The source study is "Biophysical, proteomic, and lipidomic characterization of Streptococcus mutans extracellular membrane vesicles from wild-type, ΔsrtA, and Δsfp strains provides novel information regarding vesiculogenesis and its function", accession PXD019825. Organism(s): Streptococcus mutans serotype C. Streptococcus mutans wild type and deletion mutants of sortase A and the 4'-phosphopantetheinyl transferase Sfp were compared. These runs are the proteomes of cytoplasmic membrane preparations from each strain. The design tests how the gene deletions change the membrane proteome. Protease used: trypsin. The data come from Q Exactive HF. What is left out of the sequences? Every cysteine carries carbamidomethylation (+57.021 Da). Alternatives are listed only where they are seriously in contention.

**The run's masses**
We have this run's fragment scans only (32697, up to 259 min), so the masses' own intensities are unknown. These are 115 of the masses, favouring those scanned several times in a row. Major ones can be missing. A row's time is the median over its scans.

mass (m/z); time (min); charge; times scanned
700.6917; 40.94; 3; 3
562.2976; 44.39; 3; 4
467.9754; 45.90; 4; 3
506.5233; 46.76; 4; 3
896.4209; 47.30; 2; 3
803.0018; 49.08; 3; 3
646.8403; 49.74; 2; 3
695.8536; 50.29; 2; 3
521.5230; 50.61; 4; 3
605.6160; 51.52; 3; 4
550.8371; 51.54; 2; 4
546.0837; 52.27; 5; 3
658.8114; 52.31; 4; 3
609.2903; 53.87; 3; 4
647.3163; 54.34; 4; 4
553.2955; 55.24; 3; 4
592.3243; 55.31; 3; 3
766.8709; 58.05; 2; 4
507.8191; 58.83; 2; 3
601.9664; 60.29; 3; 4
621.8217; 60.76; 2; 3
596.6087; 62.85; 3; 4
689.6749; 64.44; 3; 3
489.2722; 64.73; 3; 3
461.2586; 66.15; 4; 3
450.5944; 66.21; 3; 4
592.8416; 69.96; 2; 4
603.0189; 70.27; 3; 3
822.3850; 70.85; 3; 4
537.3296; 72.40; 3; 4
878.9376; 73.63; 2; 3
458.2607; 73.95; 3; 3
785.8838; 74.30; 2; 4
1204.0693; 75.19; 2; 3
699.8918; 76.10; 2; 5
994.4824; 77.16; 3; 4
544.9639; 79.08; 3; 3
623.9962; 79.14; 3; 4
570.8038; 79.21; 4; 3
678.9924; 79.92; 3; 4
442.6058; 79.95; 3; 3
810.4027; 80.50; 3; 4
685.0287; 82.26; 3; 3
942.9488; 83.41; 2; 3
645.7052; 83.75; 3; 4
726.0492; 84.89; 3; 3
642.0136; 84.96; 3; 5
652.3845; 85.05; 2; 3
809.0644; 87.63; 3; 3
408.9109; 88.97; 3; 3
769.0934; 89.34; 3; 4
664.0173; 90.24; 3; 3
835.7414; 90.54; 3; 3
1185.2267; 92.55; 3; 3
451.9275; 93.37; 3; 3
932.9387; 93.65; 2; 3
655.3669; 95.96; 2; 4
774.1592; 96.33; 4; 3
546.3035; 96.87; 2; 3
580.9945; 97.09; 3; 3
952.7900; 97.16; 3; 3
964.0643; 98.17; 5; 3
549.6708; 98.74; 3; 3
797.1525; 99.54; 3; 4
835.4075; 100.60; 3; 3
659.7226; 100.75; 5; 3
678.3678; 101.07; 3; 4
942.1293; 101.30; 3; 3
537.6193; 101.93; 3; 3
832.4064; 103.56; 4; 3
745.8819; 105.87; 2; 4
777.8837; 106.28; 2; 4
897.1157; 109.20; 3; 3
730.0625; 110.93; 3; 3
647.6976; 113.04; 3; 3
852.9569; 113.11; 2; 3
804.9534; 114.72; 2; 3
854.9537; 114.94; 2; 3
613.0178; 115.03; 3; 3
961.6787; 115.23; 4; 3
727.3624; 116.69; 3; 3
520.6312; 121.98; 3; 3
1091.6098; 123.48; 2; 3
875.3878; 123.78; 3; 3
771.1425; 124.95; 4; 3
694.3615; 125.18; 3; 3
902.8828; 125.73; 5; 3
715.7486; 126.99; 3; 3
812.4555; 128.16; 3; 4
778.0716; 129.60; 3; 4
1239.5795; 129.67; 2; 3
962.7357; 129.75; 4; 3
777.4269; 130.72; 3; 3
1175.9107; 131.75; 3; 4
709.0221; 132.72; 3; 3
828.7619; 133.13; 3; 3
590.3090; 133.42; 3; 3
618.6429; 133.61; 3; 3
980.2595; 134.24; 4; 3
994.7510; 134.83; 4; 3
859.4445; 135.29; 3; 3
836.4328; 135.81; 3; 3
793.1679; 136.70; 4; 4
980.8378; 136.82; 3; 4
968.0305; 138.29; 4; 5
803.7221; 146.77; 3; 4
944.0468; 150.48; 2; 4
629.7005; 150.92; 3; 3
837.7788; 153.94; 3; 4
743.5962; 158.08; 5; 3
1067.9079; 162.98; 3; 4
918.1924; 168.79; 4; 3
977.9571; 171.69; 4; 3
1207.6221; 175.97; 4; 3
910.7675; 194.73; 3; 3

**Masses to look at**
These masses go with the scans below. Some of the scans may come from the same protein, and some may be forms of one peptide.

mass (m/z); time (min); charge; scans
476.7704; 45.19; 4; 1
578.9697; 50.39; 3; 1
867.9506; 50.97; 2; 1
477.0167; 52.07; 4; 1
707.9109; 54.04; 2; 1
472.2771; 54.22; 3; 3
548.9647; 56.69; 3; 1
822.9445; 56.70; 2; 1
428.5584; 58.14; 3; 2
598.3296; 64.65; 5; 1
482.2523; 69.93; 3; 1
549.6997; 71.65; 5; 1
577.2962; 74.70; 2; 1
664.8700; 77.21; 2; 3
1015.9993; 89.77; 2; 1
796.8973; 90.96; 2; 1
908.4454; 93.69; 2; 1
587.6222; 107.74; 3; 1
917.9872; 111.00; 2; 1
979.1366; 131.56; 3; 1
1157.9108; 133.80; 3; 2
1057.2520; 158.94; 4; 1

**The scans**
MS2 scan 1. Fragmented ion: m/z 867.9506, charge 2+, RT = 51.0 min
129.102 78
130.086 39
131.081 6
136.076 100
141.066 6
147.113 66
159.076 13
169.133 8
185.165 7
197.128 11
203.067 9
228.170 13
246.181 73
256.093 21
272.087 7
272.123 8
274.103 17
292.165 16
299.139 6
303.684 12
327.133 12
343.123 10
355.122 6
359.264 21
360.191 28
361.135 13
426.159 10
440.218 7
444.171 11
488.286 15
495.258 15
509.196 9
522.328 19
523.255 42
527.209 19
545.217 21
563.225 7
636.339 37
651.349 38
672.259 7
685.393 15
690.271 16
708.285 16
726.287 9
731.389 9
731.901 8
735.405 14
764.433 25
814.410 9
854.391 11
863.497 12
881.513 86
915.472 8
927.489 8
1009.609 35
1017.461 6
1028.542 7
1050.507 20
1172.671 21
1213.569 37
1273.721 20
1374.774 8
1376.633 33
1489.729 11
Peptide matches:
1. ASDSTTYKPVYYIVK [0.99]
Peak labels:
| m/z | ion |
|---|---|
| 129.102 | y(1)-H2O |
| 130.086 | y(1)-NH3 |
| 131.081 | a(2) |
| 136.076 | Y immonium |
| 141.066 | b(2)-H2O |
| 147.113 | y(1) |
| 159.076 | b(2) |
| 169.133 | int. PV-CO |
| 197.128 | int. PV |
| 203.067 | int. SD |
| 228.170 | y(2)-H2O |
| 246.181 | y(2) |
| 256.093 | b(3)-H2O |
| 274.103 | b(3) |
| 292.165 | int. YK |
| 299.139 | int. YY-CO |
| 327.133 | int. YY |
| 343.123 | b(4)-H2O |
| 359.264 | y(3) |
| 360.191 | int. PVY |
| 361.135 | b(4) |
| 440.218 | int. YYI |
| 444.171 | b(5)-H2O |
| 488.286 | int. YKPV |
| 522.328 | y(4) |
| 523.255 | int. PVYY |
| 545.217 | b(6)-H2O |
| 563.225 | b(6) |
| 636.339 | int. PVYYI |
| 685.393 | y(5) |
| 708.285 | b(7)-H2O |
| 726.287 | b(7) |
| 735.405 | int. PVYYIV |
| 854.391 | b(8) |
| 881.513 | y(7) |
| 1009.609 | y(8) |
| 1050.507 | b(10) |
| 1172.671 | y(9) |
| 1213.569 | b(11) |
| 1273.721 | y(10) |
| 1374.774 | y(11) |
| 1376.633 | b(12) |
| 1489.729 | b(13) |

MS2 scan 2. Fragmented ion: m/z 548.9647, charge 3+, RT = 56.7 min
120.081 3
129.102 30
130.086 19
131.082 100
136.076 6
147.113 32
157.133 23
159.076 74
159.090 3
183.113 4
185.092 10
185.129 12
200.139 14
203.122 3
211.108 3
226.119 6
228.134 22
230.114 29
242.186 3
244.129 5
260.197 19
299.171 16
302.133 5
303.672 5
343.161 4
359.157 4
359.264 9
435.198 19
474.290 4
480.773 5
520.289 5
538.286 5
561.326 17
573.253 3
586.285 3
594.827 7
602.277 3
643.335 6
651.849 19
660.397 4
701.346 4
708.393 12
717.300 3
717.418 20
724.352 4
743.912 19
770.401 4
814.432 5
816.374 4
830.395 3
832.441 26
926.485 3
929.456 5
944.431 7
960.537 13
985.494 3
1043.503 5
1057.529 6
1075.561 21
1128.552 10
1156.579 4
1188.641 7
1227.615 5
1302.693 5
Peptide matches:
1. SAALNLDKDGVSDVIK [0.99]
Peak labels:
| m/z | ion |
|---|---|
| 129.102 | y(1)-H2O |
| 130.086 | y(1)-NH3 |
| 131.082 | a(2) |
| 147.113 | y(1) |
| 157.133 | int. AL-CO |
| 159.076 | b(2) |
| 185.129 | int. AL |
| 200.139 | int. LN-CO |
| 228.134 | int. LN |
| 230.114 | b(3) |
| 242.186 | y(2)-H2O |
| 244.129 | int. DK |
| 260.197 | y(2) |
| 299.171 | int. ALN |
| 302.133 | int. VSD |
| 343.161 | int. NLD |
| 359.157 | int. DKD |
| 359.264 | y(3) |
| 474.290 | y(4) |
| 480.773 | y(9)(2+) |
| 538.286 | y(10)(2+) |
| 561.326 | y(5) |
| 594.827 | y(11)(2+) |
| 643.335 | y(12)-NH3(2+) |
| 651.849 | y(12)(2+) |
| 660.397 | y(6) |
| 708.393 | y(13)(2+) |
| 717.418 | y(7) |
| 743.912 | y(14)(2+) |
| 814.432 | y(8)-H2O |
| 832.441 | y(8) |
| 960.537 | y(9) |
| 985.494 | b(10) |
| 1075.561 | y(10) |
| 1188.641 | y(11) |
| 1302.693 | y(12) |

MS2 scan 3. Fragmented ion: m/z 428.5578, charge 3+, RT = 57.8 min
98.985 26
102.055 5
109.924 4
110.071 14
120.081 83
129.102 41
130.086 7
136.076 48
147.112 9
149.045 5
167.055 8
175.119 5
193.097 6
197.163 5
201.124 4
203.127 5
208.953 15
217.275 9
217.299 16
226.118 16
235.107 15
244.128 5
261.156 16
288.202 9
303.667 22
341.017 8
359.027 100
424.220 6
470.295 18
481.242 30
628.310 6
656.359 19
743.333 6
Peptide matches:
1. KLDLADFGYNK [0.99]
Peak labels:
| m/z | ion |
|---|---|
| 120.081 | F immonium |
| 129.102 | y(1)-H2O |
| 130.086 | y(1)-NH3 |
| 136.076 | Y immonium |
| 147.112 | y(1) |
| 244.128 | y(2)-NH3 |
| 261.156 | y(2) |
| 424.220 | y(3) |
| 470.295 | b(4) |
| 481.242 | y(4) |
| 628.310 | y(5) |
| 656.359 | b(6) |
| 743.333 | y(6) |

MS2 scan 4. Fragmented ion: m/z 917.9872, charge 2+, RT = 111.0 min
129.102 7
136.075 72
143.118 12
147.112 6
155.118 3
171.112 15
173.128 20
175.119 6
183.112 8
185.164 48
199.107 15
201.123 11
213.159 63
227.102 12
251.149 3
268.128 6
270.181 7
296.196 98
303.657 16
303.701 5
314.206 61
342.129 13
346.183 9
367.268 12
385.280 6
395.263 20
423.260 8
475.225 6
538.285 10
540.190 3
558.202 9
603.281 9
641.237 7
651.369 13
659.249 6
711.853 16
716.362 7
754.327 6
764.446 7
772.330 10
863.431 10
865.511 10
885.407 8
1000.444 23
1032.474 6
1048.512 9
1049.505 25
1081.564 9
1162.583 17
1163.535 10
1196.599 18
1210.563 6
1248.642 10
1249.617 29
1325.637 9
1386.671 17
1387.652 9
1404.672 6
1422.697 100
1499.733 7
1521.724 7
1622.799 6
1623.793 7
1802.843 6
Peptide matches:
1. LVTVPEDSETLLDYLK [0.99]
Peak labels:
| m/z | ion |
|---|---|
| 129.102 | y(1)-H2O |
| 136.075 | Y immonium |
| 147.112 | y(1) |
| 173.128 | int. VT-CO |
| 183.112 | int. VT-H2O |
| 185.164 | a(2) |
| 199.107 | int. PE-CO |
| 201.123 | int. VT |
| 213.159 | b(2) |
| 227.102 | int. PE |
| 296.196 | b(3)-H2O |
| 314.206 | b(3) |
| 342.129 | int. PED |
| 395.263 | b(4)-H2O |
| 423.260 | y(3) |
| 538.285 | y(4) |
| 558.202 | int. PEDSE |
| 651.369 | y(5) |
| 659.249 | int. PEDSET |
| 711.853 | y(12)(2+) |
| 764.446 | y(6) |
| 865.511 | y(7) |
| 1081.564 | y(9) |
| 1196.599 | y(10) |
| 1325.637 | y(11) |
| 1404.672 | y(12)-H2O |
| 1422.697 | y(12) |
| 1622.799 | y(14) |
| 1623.793 | y(14) 13C |

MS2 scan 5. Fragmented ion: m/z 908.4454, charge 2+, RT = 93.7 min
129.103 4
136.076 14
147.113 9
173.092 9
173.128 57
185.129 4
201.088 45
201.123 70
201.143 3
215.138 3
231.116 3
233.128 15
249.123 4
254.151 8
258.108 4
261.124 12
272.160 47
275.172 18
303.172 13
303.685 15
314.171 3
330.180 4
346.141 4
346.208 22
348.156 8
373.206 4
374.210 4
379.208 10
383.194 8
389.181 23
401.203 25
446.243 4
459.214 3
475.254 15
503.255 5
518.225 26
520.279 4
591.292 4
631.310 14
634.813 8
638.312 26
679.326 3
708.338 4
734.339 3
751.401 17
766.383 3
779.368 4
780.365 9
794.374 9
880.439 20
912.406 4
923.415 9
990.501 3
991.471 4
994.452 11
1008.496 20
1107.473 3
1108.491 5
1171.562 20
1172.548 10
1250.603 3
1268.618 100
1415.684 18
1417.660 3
Peptide matches:
1. SLAEFPYQELYEAGAK [0.99]
Peak labels:
| m/z | ion |
|---|---|
| 129.103 | y(1)-H2O |
| 136.076 | Y immonium |
| 147.113 | y(1) |
| 173.092 | int. AE-CO |
| 173.128 | a(2) |
| 185.129 | int. LA |
| 201.088 | int. AE |
| 201.123 | b(2) |
| 233.128 | int. PY-CO |
| 254.151 | b(3)-H2O |
| 258.108 | int. QE |
| 261.124 | int. PY |
| 272.160 | b(3) |
| 275.172 | y(3) |
| 314.171 | int. LAE |
| 346.208 | y(4) |
| 348.156 | int. AEF |
| 373.206 | a(4) |
| 383.194 | b(4)-H2O |
| 389.181 | int. PYQ |
| 401.203 | b(4) |
| 475.254 | y(5) |
| 518.225 | int. PYQE |
| 631.310 | int. PYQEL |
| 634.813 | y(11)(2+) |
| 638.312 | y(6) |
| 708.338 | y(12)(2+) |
| 751.401 | y(7) |
| 794.374 | int. PYQELY |
| 880.439 | y(8) |
| 990.501 | y(9)-H2O |
| 991.471 | y(9)-NH3 |
| 1008.496 | y(9) |
| 1171.562 | y(10) |
| 1250.603 | y(11)-H2O |
| 1268.618 | y(11) |
| 1415.684 | y(12) |

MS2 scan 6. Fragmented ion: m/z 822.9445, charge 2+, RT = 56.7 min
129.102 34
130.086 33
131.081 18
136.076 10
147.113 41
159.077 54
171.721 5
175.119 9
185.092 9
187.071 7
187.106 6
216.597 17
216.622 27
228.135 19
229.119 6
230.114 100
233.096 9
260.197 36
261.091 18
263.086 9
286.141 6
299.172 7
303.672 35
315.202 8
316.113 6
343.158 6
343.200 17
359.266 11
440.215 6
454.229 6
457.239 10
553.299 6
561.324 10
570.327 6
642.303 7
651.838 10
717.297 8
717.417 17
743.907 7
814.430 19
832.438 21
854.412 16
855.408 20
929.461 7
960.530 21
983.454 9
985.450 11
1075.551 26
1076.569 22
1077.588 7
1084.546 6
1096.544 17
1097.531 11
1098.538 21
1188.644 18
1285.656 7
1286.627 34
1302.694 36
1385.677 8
Same neutral mass as scan 2, at another charge and at about the same time. The peaks in common include scan 2's y(7), y(8), y(9), y(10), y(11), y(12), y(12)(2+) and y(14)(2+).
Peptide matches:
1. SAALNLDKDGVSDVIK [0.99]
Peak labels:
| m/z | ion |
|---|---|
| 129.102 | y(1)-H2O |
| 130.086 | y(1)-NH3 |
| 131.081 | a(2) |
| 147.113 | y(1) |
| 159.077 | b(2) |
| 187.106 | int. VS |
| 228.135 | int. LN |
| 229.119 | int. LD |
| 230.114 | b(3) |
| 260.197 | y(2) |
| 299.172 | int. ALN |
| 315.202 | a(4) |
| 343.200 | b(4) |
| 359.266 | y(3) |
| 440.215 | b(5)-NH3 |
| 457.239 | b(5) |
| 553.299 | b(6)-NH3 |
| 561.324 | y(5) |
| 570.327 | b(6) |
| 651.838 | y(12)(2+) |
| 717.417 | y(7) |
| 743.907 | y(14)(2+) |
| 814.430 | precursor-NH3(2+) |
| 832.438 | y(8) |
| 960.530 | y(9) |
| 1075.551 | y(10) |
| 1084.546 | b(11) |
| 1188.644 | y(11) |
| 1285.656 | y(12)-NH3 |
| 1286.627 | b(13) |
| 1302.694 | y(12) |
| 1385.677 | b(14) |

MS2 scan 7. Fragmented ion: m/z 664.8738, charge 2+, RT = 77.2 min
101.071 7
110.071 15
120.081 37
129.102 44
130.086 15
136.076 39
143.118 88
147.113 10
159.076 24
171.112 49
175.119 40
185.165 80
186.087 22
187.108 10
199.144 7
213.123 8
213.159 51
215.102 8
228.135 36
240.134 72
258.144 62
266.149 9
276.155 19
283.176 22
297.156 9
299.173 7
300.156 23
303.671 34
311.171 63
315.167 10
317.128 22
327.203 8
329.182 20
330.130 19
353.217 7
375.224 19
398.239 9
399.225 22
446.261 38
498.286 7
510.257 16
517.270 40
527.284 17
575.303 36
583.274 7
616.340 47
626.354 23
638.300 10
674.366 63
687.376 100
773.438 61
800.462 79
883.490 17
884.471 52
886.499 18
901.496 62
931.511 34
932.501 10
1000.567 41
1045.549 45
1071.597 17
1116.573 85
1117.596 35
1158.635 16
Peptide matches:
1. GLSAVQVVEAVEK [0.99]
Peak labels:
| m/z | ion |
|---|---|
| 101.071 | Q immonium |
| 129.102 | y(1)-H2O |
| 130.086 | y(1)-NH3 |
| 143.118 | a(2) |
| 147.113 | y(1) |
| 159.076 | int. SA |
| 171.112 | b(2) |
| 199.144 | int. VV |
| 228.135 | int. VQ |
| 240.134 | b(3)-H2O |
| 258.144 | b(3) |
| 276.155 | y(2) |
| 299.173 | int. AVQ |
| 300.156 | int. VEA |
| 311.171 | b(4)-H2O |
| 327.203 | int. VQV |
| 329.182 | b(4) |
| 375.224 | y(3) |
| 399.225 | int. VVEA |
| 446.261 | y(4) |
| 575.303 | y(5) |
| 674.366 | y(6) |
| 773.438 | y(7) |
| 883.490 | b(9) |
| 884.471 | y(8)-NH3 |
| 901.496 | y(8) |
| 1000.567 | y(9) |
| 1071.597 | y(10) |
| 1158.635 | y(11) |
Apparently also in the isolation window: LVANMLAVAGVDR, charge 2, m/z 664.87; its peaks: y(1) 175.119, b(2) 213.159, b(4) 398.239, y(5) 517.270, y(6) 616.340, y(7) 687.376, y(8) 800.462, y(10) 1045.549

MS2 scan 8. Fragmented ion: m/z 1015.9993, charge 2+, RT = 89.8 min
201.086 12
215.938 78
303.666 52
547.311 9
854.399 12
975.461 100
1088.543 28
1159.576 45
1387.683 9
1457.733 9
Peptide matches:
1. ELAEMANIALPESDSELAK [0.90]
Peak labels:
| m/z | ion |
|---|---|
| 201.086 | int. AE |
| 547.311 | y(5) |
| 854.399 | b(8)-H2O |
| 975.461 | y(9) |
| 1088.543 | y(10) |
| 1159.576 | y(11) |
| 1457.733 | y(14) |

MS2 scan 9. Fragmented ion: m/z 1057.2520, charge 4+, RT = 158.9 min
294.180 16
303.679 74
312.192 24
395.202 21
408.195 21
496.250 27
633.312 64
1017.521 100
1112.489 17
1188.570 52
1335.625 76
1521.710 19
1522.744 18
Peptide matches:
1. MIYFDNAATTPLTSTVINAMTDTMTSVFGNPSSIHTYGR [0.60]
Peak labels:
| m/z | ion |
|---|---|
| 294.180 | int. TPL-H2O |
| 312.192 | int. TPL |
| 395.202 | y(3) |
| 408.195 | b(3) |
| 496.250 | y(4) |
| 633.312 | y(5) |
| 1017.521 | y(9) |
| 1188.570 | y(11) |
| 1335.625 | y(12) |

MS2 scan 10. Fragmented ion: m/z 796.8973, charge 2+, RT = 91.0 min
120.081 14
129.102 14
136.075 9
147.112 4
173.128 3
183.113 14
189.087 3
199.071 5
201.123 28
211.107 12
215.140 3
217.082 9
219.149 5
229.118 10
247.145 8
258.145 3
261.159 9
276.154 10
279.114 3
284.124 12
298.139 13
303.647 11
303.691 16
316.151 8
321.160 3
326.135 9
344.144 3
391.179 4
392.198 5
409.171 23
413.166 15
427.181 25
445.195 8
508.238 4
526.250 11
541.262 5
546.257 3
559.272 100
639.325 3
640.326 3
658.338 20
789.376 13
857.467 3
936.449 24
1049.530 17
Peptide matches:
1. EVDTVLFMVPADEK [0.99]
Peak labels:
| m/z | ion |
|---|---|
| 120.081 | F immonium |
| 129.102 | y(1)-H2O |
| 147.112 | y(1) |
| 189.087 | int. DT-CO |
| 199.071 | int. DT-H2O |
| 201.123 | a(2) |
| 211.107 | b(2)-H2O |
| 217.082 | int. DT |
| 229.118 | b(2) |
| 258.145 | y(2)-H2O |
| 261.159 | int. LF |
| 276.154 | y(2) |
| 279.114 | int. FM |
| 284.124 | int. PAD |
| 316.151 | a(3) |
| 326.135 | b(3)-H2O |
| 344.144 | b(3) |
| 391.179 | y(3) |
| 392.198 | int. LFM |
| 413.166 | int. PADE |
| 427.181 | b(4)-H2O |
| 445.195 | b(4) |
| 526.250 | b(5)-H2O |
| 541.262 | y(5)-H2O |
| 559.272 | y(5) |
| 639.325 | b(6)-H2O |
| 640.326 | y(6)-H2O |
| 658.338 | y(6) |
| 789.376 | y(7) |
| 936.449 | y(8) |
| 1049.530 | y(9) |

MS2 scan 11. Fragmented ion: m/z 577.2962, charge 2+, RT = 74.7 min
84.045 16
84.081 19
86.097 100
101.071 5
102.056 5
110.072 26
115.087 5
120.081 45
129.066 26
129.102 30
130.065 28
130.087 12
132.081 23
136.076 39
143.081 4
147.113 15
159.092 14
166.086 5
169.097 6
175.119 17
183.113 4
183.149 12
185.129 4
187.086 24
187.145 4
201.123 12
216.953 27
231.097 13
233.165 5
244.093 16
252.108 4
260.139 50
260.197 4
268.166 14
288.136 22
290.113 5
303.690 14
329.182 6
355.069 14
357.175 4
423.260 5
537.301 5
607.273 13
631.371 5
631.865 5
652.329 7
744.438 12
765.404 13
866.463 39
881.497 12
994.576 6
Peptide matches:
1. TWTLDNYIK [0.99]
Peak labels:
| m/z | ion |
|---|---|
| 84.081 | K-NH3 immonium |
| 86.097 | L/I immonium |
| 129.102 | y(1)-H2O |
| 130.087 | y(1)-NH3 |
| 136.076 | Y immonium |
| 147.113 | y(1) |
| 159.092 | W immonium |
| 260.139 | a(2) |
| 260.197 | y(2) |
| 288.136 | b(2) |
| 423.260 | y(3) |
| 537.301 | y(4) |
| 652.329 | y(5) |
| 866.463 | y(7) |

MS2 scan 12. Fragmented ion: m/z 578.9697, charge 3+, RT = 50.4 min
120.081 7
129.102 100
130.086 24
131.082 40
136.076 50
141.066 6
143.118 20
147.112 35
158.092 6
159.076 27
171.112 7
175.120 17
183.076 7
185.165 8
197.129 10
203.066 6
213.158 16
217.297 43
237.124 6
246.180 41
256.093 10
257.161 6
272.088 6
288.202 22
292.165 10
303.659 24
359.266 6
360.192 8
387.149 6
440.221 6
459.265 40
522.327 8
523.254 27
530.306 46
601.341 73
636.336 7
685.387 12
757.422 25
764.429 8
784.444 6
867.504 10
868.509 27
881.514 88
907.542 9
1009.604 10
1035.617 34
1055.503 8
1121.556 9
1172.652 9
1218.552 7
The same neutral mass as scan 1, in a different charge state. Shared peaks include that scan's b(2), y(1), y(2), y(3), y(4), y(5), y(7) and y(8).
Peptide matches:
1. ASDSTTYKPVYYIVK [0.99]
Peak labels:
| m/z | ion |
|---|---|
| 129.102 | y(1)-H2O |
| 130.086 | y(1)-NH3 |
| 131.082 | a(2) |
| 136.076 | Y immonium |
| 141.066 | b(2)-H2O |
| 147.112 | y(1) |
| 159.076 | b(2) |
| 246.180 | y(2) |
| 256.093 | b(3)-H2O |
| 359.266 | y(3) |
| 360.192 | int. PVY |
| 522.327 | y(4) |
| 523.254 | int. PVYY |
| 636.336 | int. PVYYI |
| 685.387 | y(5) |
| 881.514 | y(7) |
| 1009.604 | y(8) |
Apparently also in the isolation window: VLLKPAVEGAGVAAGGAVR, charge 3, m/z 579.01; its peaks: y(1) 175.120, b(2) 213.158, y(5) 459.265, y(6) 530.306, y(7) 601.341, b(11) 1035.617

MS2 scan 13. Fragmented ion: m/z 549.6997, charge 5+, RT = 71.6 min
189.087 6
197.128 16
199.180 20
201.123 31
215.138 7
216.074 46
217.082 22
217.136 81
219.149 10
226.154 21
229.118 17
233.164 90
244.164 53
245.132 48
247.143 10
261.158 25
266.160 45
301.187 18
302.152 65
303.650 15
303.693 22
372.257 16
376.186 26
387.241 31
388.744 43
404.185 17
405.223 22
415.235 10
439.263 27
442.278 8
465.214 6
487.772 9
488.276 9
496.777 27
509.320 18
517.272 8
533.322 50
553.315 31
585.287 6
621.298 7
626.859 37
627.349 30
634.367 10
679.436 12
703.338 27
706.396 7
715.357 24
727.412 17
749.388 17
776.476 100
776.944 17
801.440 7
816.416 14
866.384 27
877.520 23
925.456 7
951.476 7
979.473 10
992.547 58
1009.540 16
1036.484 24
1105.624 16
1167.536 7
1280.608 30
Peptide matches:
1. IMGIYTTDKEQIVFIDTPGIHKPK [0.99]
Peak labels:
| m/z | ion |
|---|---|
| 189.087 | int. TD-CO |
| 201.123 | int. ID-CO |
| 217.082 | int. TD |
| 217.136 | a(2) |
| 219.149 | int. VF-CO |
| 226.154 | y(2)-H2O |
| 229.118 | int. ID |
| 233.164 | int. FI-CO |
| 244.164 | y(2) |
| 245.132 | b(2) |
| 247.143 | int. VF |
| 261.158 | int. FI |
| 266.160 | int. HK |
| 302.152 | b(3) |
| 372.257 | y(3) |
| 376.186 | int. FID |
| 387.241 | a(4) |
| 388.744 | y(7)(2+) |
| 405.223 | int. PGIH |
| 415.235 | b(4) |
| 439.263 | y(8)(2+) |
| 465.214 | int. MGIY |
| 487.772 | y(9)-H2O(2+) |
| 488.276 | y(9)-H2O(2+) 13C |
| 496.777 | y(9)(2+) |
| 509.320 | y(4) |
| 553.315 | y(10)(2+) |
| 626.859 | y(11)(2+) |
| 679.436 | y(6) |
| 776.476 | y(7) |
| 877.520 | y(8) |
| 925.456 | b(16)-H2O(2+) |
| 992.547 | y(9) |
| 1105.624 | y(10) |
| 1280.608 | b(11) |

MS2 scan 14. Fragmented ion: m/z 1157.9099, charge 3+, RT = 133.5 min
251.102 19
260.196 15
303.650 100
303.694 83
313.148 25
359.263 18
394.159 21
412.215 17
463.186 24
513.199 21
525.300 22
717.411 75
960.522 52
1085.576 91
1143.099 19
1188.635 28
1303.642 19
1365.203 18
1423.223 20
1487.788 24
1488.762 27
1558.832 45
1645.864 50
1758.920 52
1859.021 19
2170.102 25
Against scan 6, the neutral mass is about 1826.83 Da heavier. Shared peaks include that scan's y(2), y(3), y(7), y(9) and y(11).
Peptide matches:
1. TEYSFDSGSTNLPSQVLSAALN[+0.9840]LDKDGVSDVIK [0.85]
Peak labels:
| m/z | ion |
|---|---|
| 251.102 | int. YS |
| 260.196 | y(2) |
| 313.148 | int. PSQ |
| 359.263 | y(3) |
| 394.159 | b(3) |
| 412.215 | int. NLPS |
| 463.186 | b(4)-H2O |
| 525.300 | int. PSQVL |
| 717.411 | y(7) |
| 960.522 | y(9) |
| 1085.576 | y(21)(2+) |
| 1188.635 | y(11) |
| 1303.642 | y(12) |
| 1365.203 | y(27)(2+) |
| 1487.788 | y(14) |
| 1558.832 | y(15) |
| 1645.864 | y(16) |
| 1758.920 | y(17) |

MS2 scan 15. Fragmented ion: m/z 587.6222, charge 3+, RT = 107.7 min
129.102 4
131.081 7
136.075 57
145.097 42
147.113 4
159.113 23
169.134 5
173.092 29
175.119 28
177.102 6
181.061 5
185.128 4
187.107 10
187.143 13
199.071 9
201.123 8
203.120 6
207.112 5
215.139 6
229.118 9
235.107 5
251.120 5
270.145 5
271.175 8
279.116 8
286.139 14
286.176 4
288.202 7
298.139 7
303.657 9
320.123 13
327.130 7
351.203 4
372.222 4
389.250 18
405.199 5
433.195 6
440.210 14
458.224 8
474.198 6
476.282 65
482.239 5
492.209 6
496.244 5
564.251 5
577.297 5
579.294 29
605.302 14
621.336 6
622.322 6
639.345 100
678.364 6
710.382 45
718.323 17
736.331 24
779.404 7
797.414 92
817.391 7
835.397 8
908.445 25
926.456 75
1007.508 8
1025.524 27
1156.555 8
Peptide matches:
1. TALGDFMVESAYSTLR [0.99]
Peak labels:
| m/z | ion |
|---|---|
| 136.075 | Y immonium |
| 145.097 | a(2) |
| 173.092 | b(2) |
| 175.119 | y(1) |
| 185.128 | int. AL |
| 187.143 | int. TL-CO |
| 201.123 | int. VE-CO |
| 207.112 | int. AY-CO |
| 215.139 | int. TL |
| 229.118 | int. VE |
| 235.107 | int. AY |
| 251.120 | int. FM-CO |
| 271.175 | y(2)-NH3 |
| 279.116 | int. FM |
| 286.139 | int. LGD |
| 286.176 | b(3) |
| 288.202 | y(2) |
| 320.123 | int. GDF |
| 372.222 | y(3)-NH3 |
| 389.250 | y(3) |
| 440.210 | b(5)-H2O |
| 458.224 | b(5) |
| 476.282 | y(4) |
| 621.336 | y(5)-H2O |
| 622.322 | y(5)-NH3 |
| 639.345 | y(5) |
| 710.382 | y(6) |
| 718.323 | b(7)-H2O |
| 736.331 | b(7) |
| 779.404 | y(7)-H2O |
| 797.414 | y(7) |
| 817.391 | b(8)-H2O |
| 835.397 | b(8) |
| 908.445 | y(8)-H2O |
| 926.456 | y(8) |
| 1007.508 | y(9)-H2O |
| 1025.524 | y(9) |
| 1156.555 | y(10) |

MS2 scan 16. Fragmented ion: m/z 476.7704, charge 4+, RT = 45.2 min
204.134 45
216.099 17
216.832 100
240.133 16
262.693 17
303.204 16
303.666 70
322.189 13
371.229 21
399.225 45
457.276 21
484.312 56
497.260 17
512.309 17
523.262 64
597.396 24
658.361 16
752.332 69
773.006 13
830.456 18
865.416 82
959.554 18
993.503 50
Peptide matches:
1. LKEIIVSQKLNDSNFR [0.99]
Peak labels:
| m/z | ion |
|---|---|
| 216.099 | int. SQ |
| 322.189 | y(2) |
| 371.229 | b(3) |
| 457.276 | int. SQKL |
| 484.312 | b(4) |
| 497.260 | y(8)(2+) |
| 523.262 | y(4) |
| 597.396 | b(5) |
| 752.332 | y(6) |
| 865.416 | y(7) |
| 993.503 | y(8) |

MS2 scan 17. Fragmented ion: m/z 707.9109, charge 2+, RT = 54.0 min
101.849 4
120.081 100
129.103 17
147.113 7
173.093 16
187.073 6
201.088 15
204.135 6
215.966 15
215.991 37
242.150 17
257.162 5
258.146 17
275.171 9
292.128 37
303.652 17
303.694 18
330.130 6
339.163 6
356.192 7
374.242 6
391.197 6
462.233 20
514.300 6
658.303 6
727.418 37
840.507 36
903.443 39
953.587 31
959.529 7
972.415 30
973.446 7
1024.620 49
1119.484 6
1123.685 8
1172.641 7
Peptide matches:
1. SGFVAILGRPNVGK [0.99]
Peak labels:
| m/z | ion |
|---|---|
| 120.081 | F immonium |
| 129.103 | y(1)-H2O |
| 147.113 | y(1) |
| 204.135 | y(2) |
| 292.128 | b(3) |
| 391.197 | b(4) |
| 462.233 | b(5) |
| 514.300 | y(5) |
| 727.418 | y(7) |
| 840.507 | y(8) |
| 953.587 | y(9) |
| 1024.620 | y(10) |
| 1123.685 | y(11) |

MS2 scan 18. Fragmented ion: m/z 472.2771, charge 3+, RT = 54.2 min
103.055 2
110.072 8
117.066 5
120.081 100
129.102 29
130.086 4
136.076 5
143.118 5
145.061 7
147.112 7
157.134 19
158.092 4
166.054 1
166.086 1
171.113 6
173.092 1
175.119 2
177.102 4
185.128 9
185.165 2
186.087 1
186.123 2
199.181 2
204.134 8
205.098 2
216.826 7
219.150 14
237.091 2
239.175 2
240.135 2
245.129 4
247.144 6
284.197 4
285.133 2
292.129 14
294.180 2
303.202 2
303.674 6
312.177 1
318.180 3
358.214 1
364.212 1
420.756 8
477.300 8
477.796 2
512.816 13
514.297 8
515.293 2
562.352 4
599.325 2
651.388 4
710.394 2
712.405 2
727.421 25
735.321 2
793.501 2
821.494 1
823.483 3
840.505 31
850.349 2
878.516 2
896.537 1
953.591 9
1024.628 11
Same neutral mass as scan 17, at another charge and at about the same time. Recurring here: scan 17's b(3), y(1), y(2), y(5), y(7), y(8), y(9) and y(10).
Peptide matches:
1. SGFVAILGRPNVGK [0.99]
Peak labels:
| m/z | ion |
|---|---|
| 117.066 | a(2) |
| 120.081 | F immonium |
| 129.102 | y(1)-H2O |
| 130.086 | y(1)-NH3 |
| 143.118 | int. VA-CO |
| 145.061 | b(2) |
| 147.112 | y(1) |
| 157.134 | int. AI-CO |
| 171.113 | int. VA |
| 177.102 | int. GF-CO |
| 185.128 | int. AI |
| 186.123 | y(2)-H2O |
| 204.134 | y(2) |
| 205.098 | int. GF |
| 219.150 | int. FV-CO |
| 247.144 | int. FV |
| 284.197 | int. VAI |
| 292.129 | b(3) |
| 303.202 | y(3) |
| 318.180 | int. FVA |
| 364.212 | y(7)(2+) |
| 420.756 | y(8)(2+) |
| 477.300 | y(9)(2+) |
| 512.816 | y(10)(2+) |
| 514.297 | y(5) |
| 562.352 | y(11)(2+) |
| 710.394 | y(7)-NH3 |
| 727.421 | y(7) |
| 823.483 | y(8)-NH3 |
| 840.505 | y(8) |
| 953.591 | y(9) |
| 1024.628 | y(10) |

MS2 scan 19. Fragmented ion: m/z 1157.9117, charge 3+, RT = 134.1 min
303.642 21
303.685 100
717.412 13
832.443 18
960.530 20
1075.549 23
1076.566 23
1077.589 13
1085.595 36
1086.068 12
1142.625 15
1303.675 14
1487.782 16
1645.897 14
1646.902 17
Same precursor as scan 14. Shared peaks include scan 14's y(7), y(9), y(14), y(16) and y(21)(2+).
Peptide matches:
1. TEYSFDSGSTNLPSQVLSAALN[+0.9840]LDKDGVSDVIK [0.80]
Peak labels:
| m/z | ion |
|---|---|
| 717.412 | y(7) |
| 832.443 | y(8) |
| 960.530 | y(9) |
| 1075.549 | y(10) |
| 1076.566 | y(21)-H2O(2+) |
| 1085.595 | y(21)(2+) |
| 1303.675 | y(12) |
| 1487.782 | y(14) |
| 1645.897 | y(16) |
| 1646.902 | y(16) 13C |

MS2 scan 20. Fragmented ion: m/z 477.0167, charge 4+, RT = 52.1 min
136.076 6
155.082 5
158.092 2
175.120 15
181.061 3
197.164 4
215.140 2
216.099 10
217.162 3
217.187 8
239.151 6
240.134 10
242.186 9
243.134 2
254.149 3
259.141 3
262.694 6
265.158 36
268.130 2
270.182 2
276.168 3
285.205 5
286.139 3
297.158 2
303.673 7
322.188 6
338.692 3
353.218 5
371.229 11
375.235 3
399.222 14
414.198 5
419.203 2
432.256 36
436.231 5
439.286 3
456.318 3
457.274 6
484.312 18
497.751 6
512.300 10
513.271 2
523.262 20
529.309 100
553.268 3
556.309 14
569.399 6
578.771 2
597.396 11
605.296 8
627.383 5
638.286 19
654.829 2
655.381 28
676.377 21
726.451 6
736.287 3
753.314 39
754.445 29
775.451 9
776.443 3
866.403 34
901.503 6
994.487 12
Compared with scan 16, this peptide measures about 0.99 Da heavier. The peaks in common include scan 16's b(3), b(4), b(5), y(2) and y(4). Shifted by that mass, divided by the ion's charge: scan 16's y(6) to 753.314, y(7) to 866.403, y(8) to 994.487, y(8)(2+) to 497.751.
Peptide matches:
1. LKEIIVSQKLN[+0.9840]DSNFR [0.99]
Peak labels:
| m/z | ion |
|---|---|
| 158.092 | y(1)-NH3 |
| 175.120 | y(1) |
| 242.186 | b(2) |
| 322.188 | y(2) |
| 353.218 | b(3)-H2O |
| 371.229 | b(3) |
| 419.203 | y(3)-NH3 |
| 436.231 | y(3) |
| 456.318 | a(4) |
| 457.274 | int. SQKL |
| 484.312 | b(4) |
| 497.751 | y(8)(2+) |
| 523.262 | y(4) |
| 553.268 | y(9)-NH3(2+) |
| 569.399 | a(5) |
| 597.396 | b(5) |
| 605.296 | y(10)(2+) |
| 638.286 | y(5) |
| 654.829 | y(11)(2+) |
| 736.287 | y(6)-NH3 |
| 753.314 | y(6) |
| 866.403 | y(7) |
| 994.487 | y(8) |

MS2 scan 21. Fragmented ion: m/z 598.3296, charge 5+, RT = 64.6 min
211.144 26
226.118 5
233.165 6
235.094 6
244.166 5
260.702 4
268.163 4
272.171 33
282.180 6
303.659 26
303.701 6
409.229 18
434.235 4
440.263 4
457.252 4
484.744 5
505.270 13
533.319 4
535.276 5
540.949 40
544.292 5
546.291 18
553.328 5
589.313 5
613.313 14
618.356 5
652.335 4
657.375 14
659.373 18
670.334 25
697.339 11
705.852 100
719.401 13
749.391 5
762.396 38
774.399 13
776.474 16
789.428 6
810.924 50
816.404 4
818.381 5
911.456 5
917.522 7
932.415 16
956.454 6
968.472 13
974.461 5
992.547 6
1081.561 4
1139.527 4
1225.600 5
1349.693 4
Peptide matches:
1. NKIMGIYTTDKEQIVFIDTPGIHKPK picked at isotope +1 [0.60]
Peak labels:
| m/z | ion |
|---|---|
| 226.118 | b(2)-NH3 |
| 244.166 | y(2) |
| 544.292 | b(5) |
| 553.328 | y(10)(2+) |
| 657.375 | b(6) |
| 776.474 | y(7) |
| 992.547 | y(9) |

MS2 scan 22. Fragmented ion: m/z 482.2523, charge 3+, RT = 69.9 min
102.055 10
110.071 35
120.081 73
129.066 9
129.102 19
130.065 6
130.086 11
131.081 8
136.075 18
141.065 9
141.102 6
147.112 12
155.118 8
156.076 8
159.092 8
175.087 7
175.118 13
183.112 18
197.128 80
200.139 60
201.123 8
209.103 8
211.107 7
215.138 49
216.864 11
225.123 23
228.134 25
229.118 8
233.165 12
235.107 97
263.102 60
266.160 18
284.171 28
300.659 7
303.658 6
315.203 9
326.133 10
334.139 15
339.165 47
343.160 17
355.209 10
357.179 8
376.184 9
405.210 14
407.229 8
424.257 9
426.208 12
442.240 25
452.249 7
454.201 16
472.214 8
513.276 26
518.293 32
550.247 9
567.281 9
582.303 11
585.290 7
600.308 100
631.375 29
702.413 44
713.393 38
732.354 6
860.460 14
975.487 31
Peptide matches:
1. ELNIDFLSASAHK [0.99]
Peak labels:
| m/z | ion |
|---|---|
| 102.055 | a(1) |
| 110.071 | H immonium |
| 120.081 | F immonium |
| 129.102 | y(1)-H2O |
| 130.086 | y(1)-NH3 |
| 147.112 | y(1) |
| 183.112 | int. LS-H2O |
| 200.139 | int. LN-CO |
| 201.123 | int. LS |
| 209.103 | int. AH |
| 215.138 | a(2) |
| 225.123 | b(2)-H2O |
| 228.134 | int. LN |
| 229.118 | int. ID |
| 235.107 | int. DF-CO |
| 263.102 | int. DF |
| 266.160 | y(2)-H2O |
| 284.171 | y(2) |
| 300.659 | y(6)(2+) |
| 339.165 | b(3)-H2O |
| 343.160 | int. NID |
| 355.209 | y(3) |
| 357.179 | b(3) |
| 376.184 | int. IDF |
| 442.240 | y(4) |
| 452.249 | b(4)-H2O |
| 513.276 | y(5) |
| 567.281 | b(5)-H2O |
| 582.303 | y(6)-H2O |
| 585.290 | b(5) |
| 600.308 | y(6) |
| 713.393 | y(7) |
| 732.354 | b(6) |
| 860.460 | y(8) |
| 975.487 | y(9) |

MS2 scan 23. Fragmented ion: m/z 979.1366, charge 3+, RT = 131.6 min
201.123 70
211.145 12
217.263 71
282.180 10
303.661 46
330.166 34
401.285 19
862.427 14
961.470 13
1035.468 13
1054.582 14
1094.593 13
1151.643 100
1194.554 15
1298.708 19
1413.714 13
Peptide matches:
1. SLEFAGFDFAGNEHDFPPQEIADLIR [0.90]
Peak labels:
| m/z | ion |
|---|---|
| 201.123 | b(2) |
| 330.166 | b(3) |
| 401.285 | y(3) |
| 961.470 | y(17)(2+) |
| 1054.582 | y(9) |
| 1151.643 | y(10) |
| 1194.554 | y(21)(2+) |
| 1298.708 | y(11) |
| 1413.714 | y(12) |

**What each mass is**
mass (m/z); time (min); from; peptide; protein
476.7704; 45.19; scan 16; LKEIIVSQKLNDSNFR; prsA
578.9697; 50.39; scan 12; ASDSTTYKPVYYIVK; prsA
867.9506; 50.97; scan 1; ASDSTTYKPVYYIVK; prsA
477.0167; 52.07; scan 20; LKEIIVSQKLN[+0.9840]DSNFR; prsA
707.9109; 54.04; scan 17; SGFVAILGRPNVGK; era
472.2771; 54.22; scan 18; SGFVAILGRPNVGK; era
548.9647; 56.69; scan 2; SAALNLDKDGVSDVIK; prsA
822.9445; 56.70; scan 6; SAALNLDKDGVSDVIK; prsA
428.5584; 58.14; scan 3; KLDLADFGYNK; era
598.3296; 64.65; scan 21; NKIMGIYTTDKEQIVFIDTPGIHKPK picked at isotope +1 (uncertain); era, if the peptide is right
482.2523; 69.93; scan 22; ELNIDFLSASAHK; cysteine desulfurase (A0AAX1K4N9)
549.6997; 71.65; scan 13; IMGIYTTDKEQIVFIDTPGIHKPK; era
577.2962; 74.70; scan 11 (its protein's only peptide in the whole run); TWTLDNYIK; Sugar ABC transporter permease (A0AAX1K3Y6) (rests on one peptide)
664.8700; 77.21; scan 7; GLSAVQVVEAVEK; add
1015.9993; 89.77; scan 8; ELAEMANIALPESDSELAK; add
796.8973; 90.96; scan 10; EVDTVLFMVPADEK; era
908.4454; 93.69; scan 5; SLAEFPYQELYEAGAK; add
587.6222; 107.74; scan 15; TALGDFMVESAYSTLR; era
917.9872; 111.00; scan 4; LVTVPEDSETLLDYLK; add
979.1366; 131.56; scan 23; SLEFAGFDFAGNEHDFPPQEIADLIR; add
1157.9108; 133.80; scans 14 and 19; TEYSFDSGSTNLPSQVLSAALN[+0.9840]LDKDGVSDVIK; prsA
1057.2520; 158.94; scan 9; MIYFDNAATTPLTSTVINAMTDTMTSVFGNPSSIHTYGR (uncertain); cysteine desulfurase (A0AAX1K4N9), if the peptide is right

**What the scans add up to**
- Scans 1, 2, 6, 12, 14, 16 and 20: 4 peptides of Foldase protein PrsA (prsA, Q8CVC6). These scans cover residues 187-234 and 252-267 of its 333 residues. Scan 19 may belong here too.
- Scans 3, 10, 13, 15, 17 and 18: 5 peptides of GTPase Era (era, P37214). These scans cover residues 5-18, 44-97 and 286-296 of its 299 residues. Scan 21 may belong here too.
- Scans 4, 5, 7, 8 and 23: 5 peptides of Adenosine deaminase (add, Q8DTN8). These scans cover residues 39-73, 120-132, 172-197 and 268-283 of its 349 residues.